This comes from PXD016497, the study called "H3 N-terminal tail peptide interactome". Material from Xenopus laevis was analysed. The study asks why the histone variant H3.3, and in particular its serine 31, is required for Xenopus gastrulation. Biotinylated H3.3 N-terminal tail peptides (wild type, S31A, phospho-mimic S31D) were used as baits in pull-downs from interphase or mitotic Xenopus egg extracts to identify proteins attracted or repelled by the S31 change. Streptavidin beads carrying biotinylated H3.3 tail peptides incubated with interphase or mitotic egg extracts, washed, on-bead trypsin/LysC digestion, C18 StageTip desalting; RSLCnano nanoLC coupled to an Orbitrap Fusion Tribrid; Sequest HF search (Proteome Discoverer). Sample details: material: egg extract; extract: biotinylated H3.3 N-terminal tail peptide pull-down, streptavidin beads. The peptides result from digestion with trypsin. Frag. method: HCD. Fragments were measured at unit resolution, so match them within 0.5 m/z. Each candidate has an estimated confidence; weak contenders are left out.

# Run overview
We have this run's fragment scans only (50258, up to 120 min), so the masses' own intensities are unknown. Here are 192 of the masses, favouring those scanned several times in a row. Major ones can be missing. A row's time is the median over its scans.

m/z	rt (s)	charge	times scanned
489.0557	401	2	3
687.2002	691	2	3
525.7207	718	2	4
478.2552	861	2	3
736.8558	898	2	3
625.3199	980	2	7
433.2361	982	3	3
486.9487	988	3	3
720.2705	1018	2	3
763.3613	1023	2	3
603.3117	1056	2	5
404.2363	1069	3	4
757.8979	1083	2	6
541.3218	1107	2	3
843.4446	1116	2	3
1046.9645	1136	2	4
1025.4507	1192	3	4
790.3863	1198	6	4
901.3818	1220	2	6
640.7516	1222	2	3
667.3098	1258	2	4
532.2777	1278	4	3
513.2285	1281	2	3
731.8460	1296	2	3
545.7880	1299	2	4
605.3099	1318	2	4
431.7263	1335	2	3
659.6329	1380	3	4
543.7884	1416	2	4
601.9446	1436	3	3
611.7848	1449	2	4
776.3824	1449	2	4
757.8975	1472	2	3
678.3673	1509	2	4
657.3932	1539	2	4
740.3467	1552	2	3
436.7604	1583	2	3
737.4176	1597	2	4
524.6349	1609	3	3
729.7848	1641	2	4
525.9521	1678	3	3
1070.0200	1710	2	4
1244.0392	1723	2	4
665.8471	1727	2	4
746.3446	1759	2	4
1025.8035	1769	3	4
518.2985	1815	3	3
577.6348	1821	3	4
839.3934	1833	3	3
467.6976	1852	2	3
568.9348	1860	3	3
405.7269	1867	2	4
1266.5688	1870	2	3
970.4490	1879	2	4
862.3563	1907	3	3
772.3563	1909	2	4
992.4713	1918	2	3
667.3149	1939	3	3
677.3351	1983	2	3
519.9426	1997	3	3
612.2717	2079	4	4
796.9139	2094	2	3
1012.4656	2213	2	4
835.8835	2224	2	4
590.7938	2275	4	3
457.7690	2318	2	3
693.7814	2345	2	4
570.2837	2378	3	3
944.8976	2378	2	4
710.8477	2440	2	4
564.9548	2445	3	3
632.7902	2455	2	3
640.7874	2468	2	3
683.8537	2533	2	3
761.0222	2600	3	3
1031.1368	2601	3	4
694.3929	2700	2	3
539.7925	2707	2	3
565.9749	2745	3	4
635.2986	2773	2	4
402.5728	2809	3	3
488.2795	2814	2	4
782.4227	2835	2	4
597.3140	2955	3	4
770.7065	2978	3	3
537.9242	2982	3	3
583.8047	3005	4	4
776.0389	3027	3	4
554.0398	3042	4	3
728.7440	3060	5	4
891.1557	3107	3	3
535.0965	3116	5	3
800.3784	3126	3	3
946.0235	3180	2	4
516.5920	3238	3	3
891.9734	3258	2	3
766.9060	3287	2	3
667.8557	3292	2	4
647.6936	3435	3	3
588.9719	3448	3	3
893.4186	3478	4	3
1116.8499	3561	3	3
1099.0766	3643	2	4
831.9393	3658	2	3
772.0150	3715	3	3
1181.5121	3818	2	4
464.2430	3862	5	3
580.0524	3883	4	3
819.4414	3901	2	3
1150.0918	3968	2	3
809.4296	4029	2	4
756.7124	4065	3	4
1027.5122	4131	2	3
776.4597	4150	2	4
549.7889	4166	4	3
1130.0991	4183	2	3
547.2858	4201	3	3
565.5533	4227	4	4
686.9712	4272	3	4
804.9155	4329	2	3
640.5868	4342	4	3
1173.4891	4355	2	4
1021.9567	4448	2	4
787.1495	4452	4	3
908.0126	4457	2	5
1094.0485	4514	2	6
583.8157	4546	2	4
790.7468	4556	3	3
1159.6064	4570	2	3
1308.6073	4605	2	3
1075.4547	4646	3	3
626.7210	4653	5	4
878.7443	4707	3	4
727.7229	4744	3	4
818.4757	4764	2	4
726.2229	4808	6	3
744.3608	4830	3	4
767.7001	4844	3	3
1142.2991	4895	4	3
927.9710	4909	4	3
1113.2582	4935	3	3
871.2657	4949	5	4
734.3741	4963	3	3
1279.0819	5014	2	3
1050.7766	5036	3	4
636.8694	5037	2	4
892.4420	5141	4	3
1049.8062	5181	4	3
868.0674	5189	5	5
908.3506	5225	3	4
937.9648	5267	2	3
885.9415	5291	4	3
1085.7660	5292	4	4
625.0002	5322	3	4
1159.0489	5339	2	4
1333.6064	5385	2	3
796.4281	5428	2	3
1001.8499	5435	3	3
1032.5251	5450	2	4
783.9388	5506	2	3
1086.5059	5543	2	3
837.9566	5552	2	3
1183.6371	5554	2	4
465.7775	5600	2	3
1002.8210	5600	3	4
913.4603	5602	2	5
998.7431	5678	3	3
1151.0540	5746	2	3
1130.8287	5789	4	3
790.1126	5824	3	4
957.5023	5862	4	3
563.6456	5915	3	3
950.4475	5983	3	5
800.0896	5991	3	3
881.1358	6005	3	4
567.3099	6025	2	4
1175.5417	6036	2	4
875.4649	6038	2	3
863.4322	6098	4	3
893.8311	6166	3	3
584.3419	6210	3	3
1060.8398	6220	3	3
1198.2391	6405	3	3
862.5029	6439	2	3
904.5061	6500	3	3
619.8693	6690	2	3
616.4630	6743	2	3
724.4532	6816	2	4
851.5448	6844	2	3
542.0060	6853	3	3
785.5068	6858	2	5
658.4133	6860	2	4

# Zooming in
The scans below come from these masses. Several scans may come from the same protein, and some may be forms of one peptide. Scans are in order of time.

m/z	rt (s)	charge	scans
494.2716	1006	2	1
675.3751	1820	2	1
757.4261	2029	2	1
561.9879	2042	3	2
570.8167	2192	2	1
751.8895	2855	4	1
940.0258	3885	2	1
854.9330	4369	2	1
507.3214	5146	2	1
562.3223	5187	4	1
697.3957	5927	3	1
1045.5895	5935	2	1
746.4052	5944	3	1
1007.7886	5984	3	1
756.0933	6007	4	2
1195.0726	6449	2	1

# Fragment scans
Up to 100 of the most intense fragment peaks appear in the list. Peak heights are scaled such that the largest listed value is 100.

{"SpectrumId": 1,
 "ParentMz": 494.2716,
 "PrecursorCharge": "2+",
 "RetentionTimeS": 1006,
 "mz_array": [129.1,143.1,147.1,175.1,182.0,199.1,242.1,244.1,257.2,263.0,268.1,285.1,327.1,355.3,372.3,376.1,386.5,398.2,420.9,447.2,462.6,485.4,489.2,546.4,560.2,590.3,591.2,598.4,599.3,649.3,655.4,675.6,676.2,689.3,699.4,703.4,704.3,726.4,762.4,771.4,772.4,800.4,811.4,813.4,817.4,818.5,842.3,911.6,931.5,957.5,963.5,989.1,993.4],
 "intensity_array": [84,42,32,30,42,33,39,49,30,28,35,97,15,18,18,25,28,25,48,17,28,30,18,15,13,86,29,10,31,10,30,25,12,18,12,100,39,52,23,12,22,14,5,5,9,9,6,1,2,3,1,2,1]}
Peptide candidates:
  FHITIGGSR (confidence 99%)
From: Ribosomal protein L15 (rpl15.S, A0A1L8FRG2)
Peak labels: 175.1 is y1, 244.1 is y2-18, 257.2 is a2, 285.1 is b2, 376.1 is y4, 398.2 is b3, 420.9 is y8(2+), 485.4 is prec-18(2+), 489.2 is y5, 590.3 is y6, 591.2 is y6 isotope, 703.4 is y7, 704.3 is y7 isotope, 726.4 is b7, 813.4 is b8

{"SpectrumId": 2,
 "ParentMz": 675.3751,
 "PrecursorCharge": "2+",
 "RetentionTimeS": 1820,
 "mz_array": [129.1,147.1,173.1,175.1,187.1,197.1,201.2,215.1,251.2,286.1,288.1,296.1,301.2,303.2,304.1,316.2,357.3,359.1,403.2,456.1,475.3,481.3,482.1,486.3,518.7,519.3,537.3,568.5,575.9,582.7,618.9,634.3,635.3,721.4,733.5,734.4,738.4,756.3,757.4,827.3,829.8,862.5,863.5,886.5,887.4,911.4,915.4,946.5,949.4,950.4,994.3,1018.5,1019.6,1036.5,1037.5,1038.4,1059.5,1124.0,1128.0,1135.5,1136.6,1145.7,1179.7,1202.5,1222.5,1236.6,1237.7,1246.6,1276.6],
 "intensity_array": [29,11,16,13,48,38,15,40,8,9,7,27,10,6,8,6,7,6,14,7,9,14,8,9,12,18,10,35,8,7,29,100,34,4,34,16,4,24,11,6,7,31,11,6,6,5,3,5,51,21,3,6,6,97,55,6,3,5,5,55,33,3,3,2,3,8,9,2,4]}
Peptide candidates:
  ITVSSEVPFSKR (confidence 99%)
From: Large ribosomal subunit protein eL22 (rpl22, P50886)
Peak labels: 175.1 is y1, 187.1 is a2, 197.1 is b2-18, 215.1 is b2, 286.1 is a3 or y2-17, 296.1 is b3-18, 303.2 is y2, 475.3 is y8(2+), 518.7 is y9(2+), 537.3 is y4, 568.5 is y10(2+), 618.9 is y11(2+), 634.3 is y5, 635.3 is y5 isotope, 733.5 is y6, 734.4 is y6 isotope, 862.5 is y7, 863.5 is y7 isotope, 949.4 is y8, 950.4 is y8 isotope, 1018.5 is y9-18, 1036.5 is y9, 1037.5 is y9 isotope, 1135.5 is y10, 1136.6 is y10 isotope, 1236.6 is y11

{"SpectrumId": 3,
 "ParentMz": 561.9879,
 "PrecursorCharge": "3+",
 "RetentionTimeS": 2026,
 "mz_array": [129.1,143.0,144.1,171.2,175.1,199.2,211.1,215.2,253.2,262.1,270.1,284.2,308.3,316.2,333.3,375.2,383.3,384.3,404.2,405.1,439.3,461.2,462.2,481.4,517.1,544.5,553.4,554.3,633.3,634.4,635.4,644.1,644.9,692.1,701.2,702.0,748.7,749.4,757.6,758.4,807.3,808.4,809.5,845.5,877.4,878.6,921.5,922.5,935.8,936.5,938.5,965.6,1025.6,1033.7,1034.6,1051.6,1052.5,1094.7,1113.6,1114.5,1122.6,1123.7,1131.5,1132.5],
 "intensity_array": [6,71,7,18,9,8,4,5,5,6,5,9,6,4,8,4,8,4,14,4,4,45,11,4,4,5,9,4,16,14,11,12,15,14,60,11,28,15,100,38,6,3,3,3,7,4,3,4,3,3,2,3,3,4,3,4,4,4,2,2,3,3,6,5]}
Peptide candidates:
  GILIRPLNSSATGATGR (confidence 99%)
From: Protein B4 (b4, P15308)
Peak labels: 143.0 is a2, 171.2 is b2, 175.1 is y1, 199.2 is b4(2+), 215.2 is y2-17, 284.2 is b3, 316.2 is y3-17, 333.3 is y3, 404.2 is y4, 405.1 is y4 isotope, 439.3 is b8(2+), 461.2 is y5, 462.2 is y5 isotope, 553.4 is b5, 554.3 is b5 isotope, 633.3 is y7, 644.1 is y13(2+), 692.1 is y14-18(2+), 701.2 is y14(2+), 757.6 is y15(2+), 807.3 is y9, 808.4 is y9 isotope, 877.4 is b8, 878.6 is b8 isotope, 921.5 is y10, 1033.7 is b10-18, 1051.6 is b10, 1113.6 is y12-18, 1114.5 is y12-17, 1122.6 is b11, 1123.7 is b11 isotope, 1131.5 is y12, 1132.5 is y12 isotope

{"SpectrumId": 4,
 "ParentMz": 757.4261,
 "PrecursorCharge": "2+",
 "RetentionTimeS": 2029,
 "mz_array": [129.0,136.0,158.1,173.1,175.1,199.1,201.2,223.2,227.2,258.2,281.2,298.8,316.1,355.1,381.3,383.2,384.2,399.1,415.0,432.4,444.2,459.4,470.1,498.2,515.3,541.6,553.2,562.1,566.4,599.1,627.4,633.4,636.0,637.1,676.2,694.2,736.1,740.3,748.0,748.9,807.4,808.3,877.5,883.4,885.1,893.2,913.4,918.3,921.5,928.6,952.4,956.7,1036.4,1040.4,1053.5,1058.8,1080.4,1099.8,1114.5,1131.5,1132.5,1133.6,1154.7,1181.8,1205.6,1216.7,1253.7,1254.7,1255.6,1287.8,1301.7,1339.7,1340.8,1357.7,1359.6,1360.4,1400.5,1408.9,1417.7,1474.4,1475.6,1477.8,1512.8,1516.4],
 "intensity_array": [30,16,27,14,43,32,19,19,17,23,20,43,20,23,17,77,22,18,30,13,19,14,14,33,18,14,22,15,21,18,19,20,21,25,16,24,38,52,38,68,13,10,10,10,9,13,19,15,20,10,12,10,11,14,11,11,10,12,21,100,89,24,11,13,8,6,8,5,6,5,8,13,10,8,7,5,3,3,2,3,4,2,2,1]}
Relative to scan 3, this peptide measures about 170.10 Da lighter. Shared peaks include scan 3's y1, y7, y9, y10 and y12. Moved by the same mass: that scan's b5 to 383.2 (b3 here), b11 to 952.4 (b9 here).
Peptide candidates:
  LIRPLNSSATGATGR (confidence 99%)
From: Protein B4 (b4, P15308)
Peak labels: 158.1 is y1-17, 175.1 is y1, 199.1 is a2, 227.2 is b2, 316.1 is y3-17, 355.1 is a3, 383.2 is b3, 384.2 is b3 isotope, 444.2 is y5-17, 562.1 is y6, 566.4 is y12(2+), 633.4 is y7, 748.0 is prec-18(2+), 807.4 is y9, 921.5 is y10, 952.4 is b9, 1053.5 is b10, 1114.5 is y12-17, 1131.5 is y12, 1132.5 is y12 isotope, 1181.8 is b12, 1287.8 is y13, 1339.7 is b14, 1340.8 is b14 isotope, 1400.5 is y14

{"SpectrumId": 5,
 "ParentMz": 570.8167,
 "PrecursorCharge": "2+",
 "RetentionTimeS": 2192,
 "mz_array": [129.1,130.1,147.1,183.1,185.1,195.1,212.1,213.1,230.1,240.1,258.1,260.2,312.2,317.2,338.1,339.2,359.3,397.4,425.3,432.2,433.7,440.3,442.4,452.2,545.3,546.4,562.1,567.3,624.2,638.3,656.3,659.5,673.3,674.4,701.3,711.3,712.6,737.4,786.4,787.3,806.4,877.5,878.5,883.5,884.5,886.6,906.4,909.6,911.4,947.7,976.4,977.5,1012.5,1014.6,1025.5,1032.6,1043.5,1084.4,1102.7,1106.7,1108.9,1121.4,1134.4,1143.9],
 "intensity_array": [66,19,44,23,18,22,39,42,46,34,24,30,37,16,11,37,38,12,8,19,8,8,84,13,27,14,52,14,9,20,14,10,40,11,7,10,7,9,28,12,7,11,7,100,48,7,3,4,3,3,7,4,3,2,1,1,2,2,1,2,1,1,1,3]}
Peptide candidates:
  QEPLQIDAVK (confidence 99%)
From: PNN-interacting serine/arginine-rich protein S homeolog isoform X1 (pnisr.S, A0A1L8G322)
Peak labels: 129.1 is y1-18, 147.1 is y1, 230.1 is a2, 240.1 is b2-18, 258.1 is b2, 317.2 is y3, 338.1 is b3-17, 432.2 is y4, 440.3 is a4, 442.4 is y8(2+), 545.3 is y5, 562.1 is prec-18(2+), 656.3 is y6-17, 673.3 is y6, 674.4 is y6 isotope, 786.4 is y7, 787.3 is y7 isotope, 806.4 is b7-18, 877.5 is b8-18, 883.5 is y8, 884.5 is y8 isotope, 976.4 is b9-18, 1012.5 is y9

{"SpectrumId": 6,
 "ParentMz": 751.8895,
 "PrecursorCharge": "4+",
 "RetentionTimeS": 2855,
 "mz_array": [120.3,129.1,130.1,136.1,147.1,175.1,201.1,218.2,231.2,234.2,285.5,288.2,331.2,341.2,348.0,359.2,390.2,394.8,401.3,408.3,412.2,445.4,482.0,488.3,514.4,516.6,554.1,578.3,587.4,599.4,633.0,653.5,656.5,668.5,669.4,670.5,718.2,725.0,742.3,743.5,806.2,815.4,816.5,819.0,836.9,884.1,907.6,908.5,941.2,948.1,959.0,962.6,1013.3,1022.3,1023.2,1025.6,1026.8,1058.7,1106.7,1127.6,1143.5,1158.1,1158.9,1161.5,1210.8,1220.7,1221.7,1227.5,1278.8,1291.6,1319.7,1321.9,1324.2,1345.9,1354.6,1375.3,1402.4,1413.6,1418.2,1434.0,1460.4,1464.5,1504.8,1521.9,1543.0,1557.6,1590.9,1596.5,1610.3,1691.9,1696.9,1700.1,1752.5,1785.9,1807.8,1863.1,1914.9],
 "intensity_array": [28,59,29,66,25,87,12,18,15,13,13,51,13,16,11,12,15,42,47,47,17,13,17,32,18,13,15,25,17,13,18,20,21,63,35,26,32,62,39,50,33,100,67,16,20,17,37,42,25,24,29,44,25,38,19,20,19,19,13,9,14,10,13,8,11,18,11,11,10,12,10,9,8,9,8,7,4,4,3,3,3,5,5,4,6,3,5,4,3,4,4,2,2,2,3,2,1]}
Peptide candidates:
  ASVSTRKPQGPPEIYSDTQFPSLQATAK (confidence 98%)
From: Protein CDV3 homolog A (cdv3-a, Q7ZYA6)
Peak labels: 120.3 is F immonium, 129.1 is y1-18, 136.1 is Y immonium, 147.1 is y1, 201.1 is y2-17, 218.2 is y2, 390.2 is y4, 408.3 is y8(2+), 482.0 is y9(2+), 668.5 is b13(2+), 718.2 is y7, 725.0 is b14(2+), 806.2 is b15(2+), 815.4 is y8, 816.5 is y8 isotope, 907.6 is b17(2+), 962.6 is y9, 1022.3 is b19(2+), 1025.6 is y19(2+), 1321.9 is y24-18(2+), 1914.9 is b18

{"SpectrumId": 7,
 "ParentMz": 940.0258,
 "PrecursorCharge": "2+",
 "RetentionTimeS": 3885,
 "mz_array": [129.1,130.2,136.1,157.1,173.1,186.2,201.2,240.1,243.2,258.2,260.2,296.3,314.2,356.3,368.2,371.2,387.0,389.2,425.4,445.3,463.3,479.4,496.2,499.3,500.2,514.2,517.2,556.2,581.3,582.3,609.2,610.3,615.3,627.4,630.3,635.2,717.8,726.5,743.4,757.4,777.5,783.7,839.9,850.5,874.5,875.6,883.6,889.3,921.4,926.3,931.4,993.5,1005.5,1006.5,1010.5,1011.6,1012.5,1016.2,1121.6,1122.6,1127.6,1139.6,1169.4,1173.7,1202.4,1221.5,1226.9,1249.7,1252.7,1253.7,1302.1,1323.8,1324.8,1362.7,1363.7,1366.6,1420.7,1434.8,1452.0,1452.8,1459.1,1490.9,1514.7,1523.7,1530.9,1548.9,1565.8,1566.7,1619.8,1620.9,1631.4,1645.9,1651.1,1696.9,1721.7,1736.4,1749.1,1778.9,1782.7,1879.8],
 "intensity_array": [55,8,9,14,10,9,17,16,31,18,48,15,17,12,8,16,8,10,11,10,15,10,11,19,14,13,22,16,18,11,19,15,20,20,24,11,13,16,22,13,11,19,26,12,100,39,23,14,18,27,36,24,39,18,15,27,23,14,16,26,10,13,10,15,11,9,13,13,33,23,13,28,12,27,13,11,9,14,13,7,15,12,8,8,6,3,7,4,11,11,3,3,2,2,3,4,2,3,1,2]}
Peptide candidates:
  ISINQALQHPFIQEKI (confidence 99%)
From: Serine/threonine-protein kinase PRP4 homolog (prp4k.S, Q5XGS7)
Peak labels: 173.1 is a2, 201.2 is b2, 243.2 is y2-17, 260.2 is y2, 314.2 is b3, 371.2 is y3-18, 389.2 is y3, 499.3 is y4-18, 517.2 is y4, 556.2 is b5, 609.2 is b6-18, 627.4 is b6, 630.3 is y5, 726.5 is y12(2+), 777.5 is y6, 783.7 is y13(2+), 839.9 is y14(2+), 850.5 is b8-18, 874.5 is y7, 875.6 is y7 isotope, 883.6 is y15(2+), 931.4 is prec-18(2+), 1005.5 is b9, 1006.5 is b9 isotope, 1011.6 is y8, 1121.6 is y9-18, 1122.6 is y9-17, 1139.6 is y9, 1249.7 is b11, 1252.7 is y10, 1253.7 is y10 isotope, 1323.8 is y11, 1324.8 is y11 isotope, 1362.7 is b12, 1363.7 is b12 isotope, 1490.9 is b13, 1548.9 is y13-17, 1565.8 is y13, 1566.7 is y13 isotope, 1619.8 is b14, 1620.9 is b14 isotope

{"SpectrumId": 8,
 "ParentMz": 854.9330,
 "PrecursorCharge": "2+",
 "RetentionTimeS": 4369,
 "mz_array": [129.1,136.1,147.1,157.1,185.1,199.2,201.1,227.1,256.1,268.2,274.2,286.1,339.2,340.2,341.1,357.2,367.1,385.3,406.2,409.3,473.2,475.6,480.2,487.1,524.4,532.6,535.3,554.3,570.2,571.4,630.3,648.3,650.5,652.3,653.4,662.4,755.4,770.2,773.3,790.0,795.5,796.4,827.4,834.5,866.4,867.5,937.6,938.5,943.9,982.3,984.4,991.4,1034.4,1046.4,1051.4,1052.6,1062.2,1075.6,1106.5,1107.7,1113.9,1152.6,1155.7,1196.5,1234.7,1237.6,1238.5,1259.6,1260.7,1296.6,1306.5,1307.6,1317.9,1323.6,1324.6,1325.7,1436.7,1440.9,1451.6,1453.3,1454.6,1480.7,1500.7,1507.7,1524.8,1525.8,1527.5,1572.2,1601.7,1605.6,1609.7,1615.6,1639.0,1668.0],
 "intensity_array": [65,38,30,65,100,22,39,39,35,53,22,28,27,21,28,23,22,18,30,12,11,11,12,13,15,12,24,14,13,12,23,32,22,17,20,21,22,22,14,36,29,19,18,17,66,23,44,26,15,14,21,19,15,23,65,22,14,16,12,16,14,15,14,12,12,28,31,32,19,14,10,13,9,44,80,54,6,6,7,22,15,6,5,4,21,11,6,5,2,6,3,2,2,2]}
Peptide candidates:
  ALAESWNAAFLESTAK (confidence 99%)
From: GTP-binding protein Rheb (rheb.S, A0A1L8FQH6)
Peak labels: 129.1 is y1-18, 147.1 is y1, 157.1 is a2, 185.1 is b2, 201.1 is y2-17, 256.1 is b3, 357.2 is a4, 367.1 is b4-18, 385.3 is b4, 406.2 is y4, 535.3 is y5, 630.3 is a6 or y6-18, 648.3 is y6, 755.4 is b7-17, 795.5 is y7, 796.4 is y7 isotope, 866.4 is y8, 867.5 is y8 isotope, 937.6 is y9, 938.5 is y9 isotope, 1051.4 is y10, 1052.6 is y10 isotope, 1237.6 is y11, 1307.6 is y12-17, 1324.6 is y12, 1325.7 is y12 isotope, 1436.7 is y13-17, 1507.7 is y14-17, 1524.8 is y14, 1525.8 is y14 isotope

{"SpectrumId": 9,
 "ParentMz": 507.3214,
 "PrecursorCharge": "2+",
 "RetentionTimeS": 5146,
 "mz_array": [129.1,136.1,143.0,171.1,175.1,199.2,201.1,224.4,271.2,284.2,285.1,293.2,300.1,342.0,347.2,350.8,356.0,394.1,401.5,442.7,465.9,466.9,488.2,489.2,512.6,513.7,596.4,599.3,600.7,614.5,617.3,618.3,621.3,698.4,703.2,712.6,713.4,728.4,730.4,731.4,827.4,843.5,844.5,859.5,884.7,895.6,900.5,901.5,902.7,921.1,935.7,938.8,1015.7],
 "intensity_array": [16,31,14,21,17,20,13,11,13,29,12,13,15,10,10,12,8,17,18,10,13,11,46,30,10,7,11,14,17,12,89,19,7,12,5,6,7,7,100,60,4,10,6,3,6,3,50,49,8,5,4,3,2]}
Peptide candidates:
  LGLLESLLR (confidence 99%)
From: THO complex subunit 2 (thoc2.S, A0A1L8F2J0)
Peak labels: 143.0 is a2, 171.1 is b2, 175.1 is y1, 271.2 is y2-17, 284.2 is b3, 488.2 is y4, 599.3 is y5-18, 617.3 is y5, 618.3 is y5 isotope, 698.4 is a7, 713.4 is y6-17, 730.4 is y6, 731.4 is y6 isotope, 843.5 is y7, 844.5 is y7 isotope, 900.5 is y8

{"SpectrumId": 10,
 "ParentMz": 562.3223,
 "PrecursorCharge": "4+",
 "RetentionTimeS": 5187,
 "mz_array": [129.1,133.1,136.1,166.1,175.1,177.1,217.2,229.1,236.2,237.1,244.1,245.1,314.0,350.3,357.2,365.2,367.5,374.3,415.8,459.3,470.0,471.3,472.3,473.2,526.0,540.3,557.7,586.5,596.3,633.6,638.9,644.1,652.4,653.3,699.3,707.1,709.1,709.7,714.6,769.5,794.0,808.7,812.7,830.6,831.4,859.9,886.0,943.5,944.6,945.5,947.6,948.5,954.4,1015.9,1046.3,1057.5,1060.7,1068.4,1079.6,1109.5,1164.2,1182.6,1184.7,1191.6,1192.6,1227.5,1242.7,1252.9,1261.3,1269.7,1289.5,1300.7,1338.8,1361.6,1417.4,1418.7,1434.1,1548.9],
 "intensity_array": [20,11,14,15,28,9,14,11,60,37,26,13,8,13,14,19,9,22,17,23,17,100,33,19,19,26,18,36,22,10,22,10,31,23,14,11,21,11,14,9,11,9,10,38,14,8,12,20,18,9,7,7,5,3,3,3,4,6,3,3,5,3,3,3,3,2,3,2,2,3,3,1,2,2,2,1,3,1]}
Peptide candidates:
  VHQIKDLLDQILMLDPAKR (confidence 50%)
  VHQLKDLLDQILMLDPAKR (confidence 50%)
The sequence fits with Ile and with Leu.
From: Serine/threonine-protein kinase PRP4 homolog (prp4k.S, Q5XGS7)
Peak labels (top candidate): 175.1 is y1, 236.2 is y4(2+), 350.3 is y6(2+), 357.2 is y3-17, 365.2 is b3, 374.3 is y3, 415.8 is y7(2+), 471.3 is y4, 472.3 is y4 isotope, 586.5 is y5, 652.4 is b11(2+), 699.3 is y6, 707.1 is y12(2+), 709.1 is b12(2+), 830.6 is y7, 831.4 is y7 isotope, 943.5 is y8, 947.6 is b8, 1184.7 is y10

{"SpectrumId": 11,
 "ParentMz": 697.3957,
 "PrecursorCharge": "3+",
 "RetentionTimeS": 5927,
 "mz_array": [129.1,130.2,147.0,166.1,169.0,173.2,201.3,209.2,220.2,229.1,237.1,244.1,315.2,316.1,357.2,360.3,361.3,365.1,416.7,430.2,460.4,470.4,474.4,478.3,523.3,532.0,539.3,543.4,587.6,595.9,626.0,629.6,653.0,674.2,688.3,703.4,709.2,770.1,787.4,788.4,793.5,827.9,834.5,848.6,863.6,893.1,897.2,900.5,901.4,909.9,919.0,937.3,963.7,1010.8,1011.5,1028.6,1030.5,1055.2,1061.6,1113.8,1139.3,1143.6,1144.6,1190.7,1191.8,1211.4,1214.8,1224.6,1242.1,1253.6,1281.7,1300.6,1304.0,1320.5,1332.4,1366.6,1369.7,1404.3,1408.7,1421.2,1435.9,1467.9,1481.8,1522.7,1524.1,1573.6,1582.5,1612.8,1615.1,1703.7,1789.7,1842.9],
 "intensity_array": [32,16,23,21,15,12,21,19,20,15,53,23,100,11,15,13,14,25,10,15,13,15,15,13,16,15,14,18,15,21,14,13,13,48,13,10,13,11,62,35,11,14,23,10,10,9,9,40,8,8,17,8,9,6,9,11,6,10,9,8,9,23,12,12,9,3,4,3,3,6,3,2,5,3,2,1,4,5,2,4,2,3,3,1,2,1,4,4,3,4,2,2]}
Peptide candidates:
  VHQIKDLLDQILMLDPAK (confidence 50%)
  VHQLKDLLDQILMLDPAK (confidence 50%)
The sequence fits with Ile and with Leu.
From: Serine/threonine-protein kinase PRP4 homolog (prp4k.S, Q5XGS7)
Peak labels (top candidate): 129.1 is y1-18, 147.0 is y1, 209.2 is a2, 237.1 is b2, 315.2 is y3, 361.3 is b6(2+), 365.1 is b3, 430.2 is y4, 474.4 is b8(2+), 478.3 is b4, 523.3 is b9-17(2+) or b9-18(2+), 532.0 is b9(2+), 543.4 is y5, 595.9 is b10(2+), 674.2 is y6, 703.4 is b6-18, 709.2 is b12(2+), 787.4 is y7, 788.4 is y7 isotope, 834.5 is b7, 863.6 is y15(2+), 900.5 is y8, 901.4 is y8 isotope, 919.0 is y16-17(2+) or y16-18(2+), 937.3 is b16(2+), 963.7 is b17-18(2+), 1011.5 is y9-17, 1028.6 is y9, 1143.6 is y10, 1144.6 is y10 isotope, 1190.7 is b10, 1191.8 is b10 isotope, 1369.7 is y12, 1612.8 is y14

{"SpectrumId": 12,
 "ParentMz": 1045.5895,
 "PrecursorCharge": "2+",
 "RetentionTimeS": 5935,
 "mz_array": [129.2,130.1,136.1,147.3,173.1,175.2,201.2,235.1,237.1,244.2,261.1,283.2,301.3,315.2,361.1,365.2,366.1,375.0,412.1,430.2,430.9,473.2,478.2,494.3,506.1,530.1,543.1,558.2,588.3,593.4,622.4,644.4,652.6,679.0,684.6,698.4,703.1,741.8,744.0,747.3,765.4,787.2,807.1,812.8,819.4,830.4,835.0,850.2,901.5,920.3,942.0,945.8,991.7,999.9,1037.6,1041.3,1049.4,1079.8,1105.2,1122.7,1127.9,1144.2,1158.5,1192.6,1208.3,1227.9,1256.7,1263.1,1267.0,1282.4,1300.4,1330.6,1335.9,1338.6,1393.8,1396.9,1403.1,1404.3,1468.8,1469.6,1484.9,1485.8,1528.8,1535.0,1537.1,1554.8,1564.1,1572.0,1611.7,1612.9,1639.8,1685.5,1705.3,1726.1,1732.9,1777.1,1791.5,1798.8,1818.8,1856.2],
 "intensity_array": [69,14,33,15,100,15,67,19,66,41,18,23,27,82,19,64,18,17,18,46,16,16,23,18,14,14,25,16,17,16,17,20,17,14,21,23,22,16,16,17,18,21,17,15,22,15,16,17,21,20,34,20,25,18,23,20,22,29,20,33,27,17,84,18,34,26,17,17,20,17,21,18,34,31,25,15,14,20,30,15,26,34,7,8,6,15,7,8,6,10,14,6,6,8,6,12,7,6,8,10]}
Peptide candidates:
  VHQIKDLLDQILMLDPAK (confidence 50%)
  VHQLKDLLDQILMLDPAK (confidence 50%)
The sequence fits with Ile and with Leu.
From: Serine/threonine-protein kinase PRP4 homolog (prp4k.S, Q5XGS7)
Peak labels (top candidate): 129.2 is y1-18, 237.1 is b2, 315.2 is y3, 365.2 is b3, 366.1 is b3 isotope, 430.2 is y4, 478.2 is b4, 588.3 is b5-18, 807.1 is y14(2+), 1256.7 is y11, 1484.9 is y13, 1612.9 is y14, 1726.1 is y15

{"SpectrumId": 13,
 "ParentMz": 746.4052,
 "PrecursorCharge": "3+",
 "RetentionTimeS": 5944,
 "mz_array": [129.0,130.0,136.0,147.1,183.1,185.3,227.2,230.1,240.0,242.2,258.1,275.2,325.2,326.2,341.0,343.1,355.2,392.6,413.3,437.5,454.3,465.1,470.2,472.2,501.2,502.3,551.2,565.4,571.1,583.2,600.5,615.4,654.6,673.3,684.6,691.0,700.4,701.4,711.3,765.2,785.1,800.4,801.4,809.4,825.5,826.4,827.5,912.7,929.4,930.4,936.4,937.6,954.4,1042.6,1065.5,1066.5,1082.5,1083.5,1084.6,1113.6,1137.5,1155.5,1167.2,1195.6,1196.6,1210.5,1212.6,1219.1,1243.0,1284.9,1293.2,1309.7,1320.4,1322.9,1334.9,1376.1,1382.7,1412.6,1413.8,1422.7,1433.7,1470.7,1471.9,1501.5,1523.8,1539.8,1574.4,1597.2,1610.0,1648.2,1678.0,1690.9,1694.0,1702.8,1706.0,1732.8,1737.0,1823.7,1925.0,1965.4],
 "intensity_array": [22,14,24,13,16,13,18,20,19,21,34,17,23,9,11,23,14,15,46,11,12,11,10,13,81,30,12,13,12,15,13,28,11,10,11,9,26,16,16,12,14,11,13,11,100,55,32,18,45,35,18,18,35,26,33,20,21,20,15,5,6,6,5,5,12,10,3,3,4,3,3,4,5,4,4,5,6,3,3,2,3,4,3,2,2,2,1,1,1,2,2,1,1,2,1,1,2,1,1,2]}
Peptide candidates:
  LSGLTEVTQLLQEPLNPEQK (confidence 99%)
From: Anamorsin (ciapin1, Q4V7N8)
Peak labels: 147.1 is y1, 183.1 is b2-18, 230.1 is a3, 240.0 is b3-18, 258.1 is b3, 275.2 is y2, 343.1 is a4, 413.3 is y7(2+), 454.3 is b5-18, 472.2 is b5, 501.2 is y4, 502.3 is y4 isotope, 583.2 is b6-18, 615.4 is y5, 700.4 is b7, 711.3 is y6-17, 801.4 is b8, 825.5 is y7, 826.4 is y7 isotope, 929.4 is b9, 936.4 is y8-18, 937.6 is y8-17, 954.4 is y8, 1042.6 is b10, 1065.5 is y9-17, 1066.5 is y9-17 isotope, 1082.5 is y9, 1137.5 is b11-18, 1155.5 is b11, 1195.6 is y10, 1412.6 is b13, 1737.0 is b16

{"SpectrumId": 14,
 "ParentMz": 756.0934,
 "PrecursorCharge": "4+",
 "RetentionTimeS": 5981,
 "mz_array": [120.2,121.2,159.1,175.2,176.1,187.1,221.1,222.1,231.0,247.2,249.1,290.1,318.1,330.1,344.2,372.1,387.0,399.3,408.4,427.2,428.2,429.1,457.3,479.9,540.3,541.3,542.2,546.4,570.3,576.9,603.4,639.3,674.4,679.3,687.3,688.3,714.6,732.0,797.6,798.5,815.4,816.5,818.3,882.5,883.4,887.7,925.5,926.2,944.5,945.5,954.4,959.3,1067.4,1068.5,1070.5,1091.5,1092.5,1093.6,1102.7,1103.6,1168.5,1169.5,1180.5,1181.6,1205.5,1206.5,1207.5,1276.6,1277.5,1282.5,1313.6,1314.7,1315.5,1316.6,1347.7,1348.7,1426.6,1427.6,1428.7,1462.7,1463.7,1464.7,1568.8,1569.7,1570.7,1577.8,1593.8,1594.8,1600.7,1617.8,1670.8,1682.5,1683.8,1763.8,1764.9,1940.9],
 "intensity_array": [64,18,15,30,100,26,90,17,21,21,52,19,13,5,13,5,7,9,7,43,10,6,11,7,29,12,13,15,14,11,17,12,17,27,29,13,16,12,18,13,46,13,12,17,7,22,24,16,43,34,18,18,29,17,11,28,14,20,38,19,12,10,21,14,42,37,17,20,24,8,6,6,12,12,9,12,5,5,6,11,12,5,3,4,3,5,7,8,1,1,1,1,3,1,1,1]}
Peptide candidates:
  FTLDCTHPVEDGIMDAANFEQFLHDR (confidence 99%)
From: Large ribosomal subunit protein eL22 (rpl22, P50886)
Peak labels: 120.2 is F immonium, 175.2 is y1, 221.1 is a2, 231.0 is b2-18, 249.1 is b2, 290.1 is y2, 344.2 is b3-18 or y5(2+), 408.4 is y6(2+), 427.2 is y3, 428.2 is y3 isotope, 540.3 is y4, 541.3 is y4 isotope, 546.4 is y8(2+), 603.4 is y9(2+), 674.4 is y11(2+), 687.3 is y5, 688.3 is y5 isotope, 732.0 is y12(2+), 797.6 is y13(2+), 815.4 is y6, 816.5 is y6 isotope, 818.3 is b7, 882.5 is y15(2+), 887.7 is y23(3+), 925.5 is y24(3+), 944.5 is y7, 1091.5 is y8, 1092.5 is y8 isotope, 1093.6 is y19-18(2+), 1102.7 is y19(2+), 1168.5 is b21(2+), 1205.5 is y9, 1206.5 is y9 isotope, 1276.6 is y10, 1315.5 is b12, 1316.6 is b12 isotope, 1347.7 is y11, 1428.7 is b13, 1462.7 is y12, 1463.7 is y12 isotope, 1593.8 is y13, 1594.8 is y13 isotope, 1763.8 is y15, 1764.9 is y15 isotope

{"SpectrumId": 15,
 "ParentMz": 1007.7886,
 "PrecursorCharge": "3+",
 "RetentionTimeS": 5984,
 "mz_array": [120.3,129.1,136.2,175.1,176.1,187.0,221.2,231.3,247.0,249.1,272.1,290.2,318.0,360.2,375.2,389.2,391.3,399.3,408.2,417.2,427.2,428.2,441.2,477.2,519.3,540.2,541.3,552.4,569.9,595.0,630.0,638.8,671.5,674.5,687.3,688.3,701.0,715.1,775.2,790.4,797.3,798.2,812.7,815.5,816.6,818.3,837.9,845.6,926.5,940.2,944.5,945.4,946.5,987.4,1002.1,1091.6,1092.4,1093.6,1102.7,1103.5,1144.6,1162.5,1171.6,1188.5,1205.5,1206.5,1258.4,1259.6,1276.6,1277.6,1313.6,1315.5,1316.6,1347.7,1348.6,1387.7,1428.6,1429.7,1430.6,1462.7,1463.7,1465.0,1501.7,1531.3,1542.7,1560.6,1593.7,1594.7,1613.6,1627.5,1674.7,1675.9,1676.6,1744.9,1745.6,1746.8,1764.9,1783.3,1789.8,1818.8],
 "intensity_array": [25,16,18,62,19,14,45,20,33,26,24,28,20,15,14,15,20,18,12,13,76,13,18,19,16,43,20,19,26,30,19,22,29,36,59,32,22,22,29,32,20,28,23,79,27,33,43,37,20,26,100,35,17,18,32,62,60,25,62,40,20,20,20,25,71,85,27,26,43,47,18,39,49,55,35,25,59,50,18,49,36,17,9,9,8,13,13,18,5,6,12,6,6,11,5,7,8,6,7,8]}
The same neutral mass as scan 14, at another charge and at about the same time. Recurring here: scan 14's y8, y9, y10, y11, y11(2+), y12, y13 and y19(2+).
Peptide candidates:
  FTLDCTHPVEDGIMDAANFEQFLHDR (confidence 99%)
From: Large ribosomal subunit protein eL22 (rpl22, P50886)
Peak labels: 175.1 is y1, 221.2 is a2, 249.1 is b2, 272.1 is y2-18, 290.2 is y2, 408.2 is y6(2+), 427.2 is y3, 428.2 is y3 isotope, 477.2 is b4, 540.2 is y4, 541.3 is y4 isotope, 569.9 is y14(3+), 638.8 is y10(2+), 674.5 is y11(2+), 687.3 is y5, 688.3 is y5 isotope, 715.1 is b13(2+), 797.3 is y13(2+) or y6-18, 815.5 is y6, 816.6 is y6 isotope, 818.3 is b7, 837.9 is b15(2+), 926.5 is y7-18, 940.2 is y16(2+), 944.5 is y7, 945.4 is y7 isotope, 1002.1 is prec-18(3+), 1091.6 is y8, 1102.7 is y19(2+), 1188.5 is y9-17, 1205.5 is y9, 1258.4 is b11, 1276.6 is y10, 1315.5 is b12, 1347.7 is y11, 1348.6 is y11 isotope, 1428.6 is b13, 1429.7 is b13 isotope, 1462.7 is y12, 1463.7 is y12 isotope, 1593.7 is y13, 1674.7 is b15, 1675.9 is b15 isotope, 1745.6 is b16, 1746.8 is y15-17

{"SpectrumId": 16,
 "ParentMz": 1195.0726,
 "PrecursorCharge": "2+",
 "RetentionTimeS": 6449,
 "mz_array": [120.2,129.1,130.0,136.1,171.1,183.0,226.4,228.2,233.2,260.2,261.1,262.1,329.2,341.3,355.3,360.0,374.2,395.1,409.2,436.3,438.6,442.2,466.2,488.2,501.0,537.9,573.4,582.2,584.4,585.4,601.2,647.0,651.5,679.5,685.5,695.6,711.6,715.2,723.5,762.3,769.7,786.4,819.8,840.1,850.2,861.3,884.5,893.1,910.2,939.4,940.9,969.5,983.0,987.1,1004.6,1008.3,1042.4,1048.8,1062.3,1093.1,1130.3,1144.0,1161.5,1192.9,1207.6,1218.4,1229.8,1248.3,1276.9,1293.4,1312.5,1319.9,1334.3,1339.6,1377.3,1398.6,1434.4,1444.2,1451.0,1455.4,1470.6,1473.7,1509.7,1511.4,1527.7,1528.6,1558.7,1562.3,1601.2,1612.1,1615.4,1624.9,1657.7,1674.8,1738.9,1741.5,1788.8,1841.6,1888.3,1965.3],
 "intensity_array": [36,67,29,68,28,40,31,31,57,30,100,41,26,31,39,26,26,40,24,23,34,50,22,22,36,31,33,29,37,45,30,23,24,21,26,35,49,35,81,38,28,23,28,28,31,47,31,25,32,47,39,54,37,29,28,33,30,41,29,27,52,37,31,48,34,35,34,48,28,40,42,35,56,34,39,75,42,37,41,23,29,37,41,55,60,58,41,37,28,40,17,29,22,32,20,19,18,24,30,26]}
Peptide candidates:
  LFIGGLNFETNEDCLEQAFTK (confidence 99%)
From: Cold-inducible RNA-binding protein A (cirbp-a, O93235)
Peak labels: 120.2 is F immonium, 129.1 is y1-18, 233.2 is a2, 261.1 is b2, 374.2 is b3, 395.1 is y3, 466.2 is y4, 488.2 is b5, 601.2 is b6, 715.2 is b7, 723.5 is y6, 939.4 is y8, 1398.6 is y12, 1527.7 is y13, 1528.6 is y13 isotope, 1657.7 is y14-17, 1674.8 is y14, 1788.8 is y15

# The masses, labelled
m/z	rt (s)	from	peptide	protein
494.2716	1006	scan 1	FHITIGGSR	rpl15.S
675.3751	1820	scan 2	ITVSSEVPFSKR	rpl22
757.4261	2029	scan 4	LIRPLNSSATGATGR	b4
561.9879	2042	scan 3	GILIRPLNSSATGATGR	b4
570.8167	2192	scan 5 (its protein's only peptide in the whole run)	QEPLQIDAVK	pnisr.S (rests on one peptide)
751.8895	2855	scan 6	ASVSTRKPQGPPEIYSDTQFPSLQATAK	cdv3-a
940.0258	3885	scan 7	ISINQALQHPFIQEKI	prp4k.S
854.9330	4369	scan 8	ALAESWNAAFLESTAK	rheb.S
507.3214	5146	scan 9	LGLLESLLR	thoc2.S
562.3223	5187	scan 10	VHQIKDLLDQILMLDPAKR (I or L uncertain)	prp4k.S
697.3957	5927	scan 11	VHQIKDLLDQILMLDPAK (I or L uncertain)	prp4k.S
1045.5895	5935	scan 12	VHQIKDLLDQILMLDPAK (I or L uncertain)	prp4k.S
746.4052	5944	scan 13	LSGLTEVTQLLQEPLNPEQK	ciapin1
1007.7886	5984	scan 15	FTLDCTHPVEDGIMDAANFEQFLHDR	rpl22
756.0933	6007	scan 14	FTLDCTHPVEDGIMDAANFEQFLHDR	rpl22
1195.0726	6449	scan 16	LFIGGLNFETNEDCLEQAFTK	cirbp-a

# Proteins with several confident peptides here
- Scans 2, 14 and 15: 2 peptides of Large ribosomal subunit protein eL22 (rpl22, P50886). These scans cover residues 21-46 and 70-81 of its 128 residues.
- Scans 3 and 4: 2 peptides of Protein B4 (b4, P15308). These scans cover residues 97-113 of its 273 residues.
- Scans 7, 10, 11 and 12: 3 peptides of Serine/threonine-protein kinase PRP4 homolog (prp4k.S, Q5XGS7). These scans cover residues 957-991 of its 991 residues.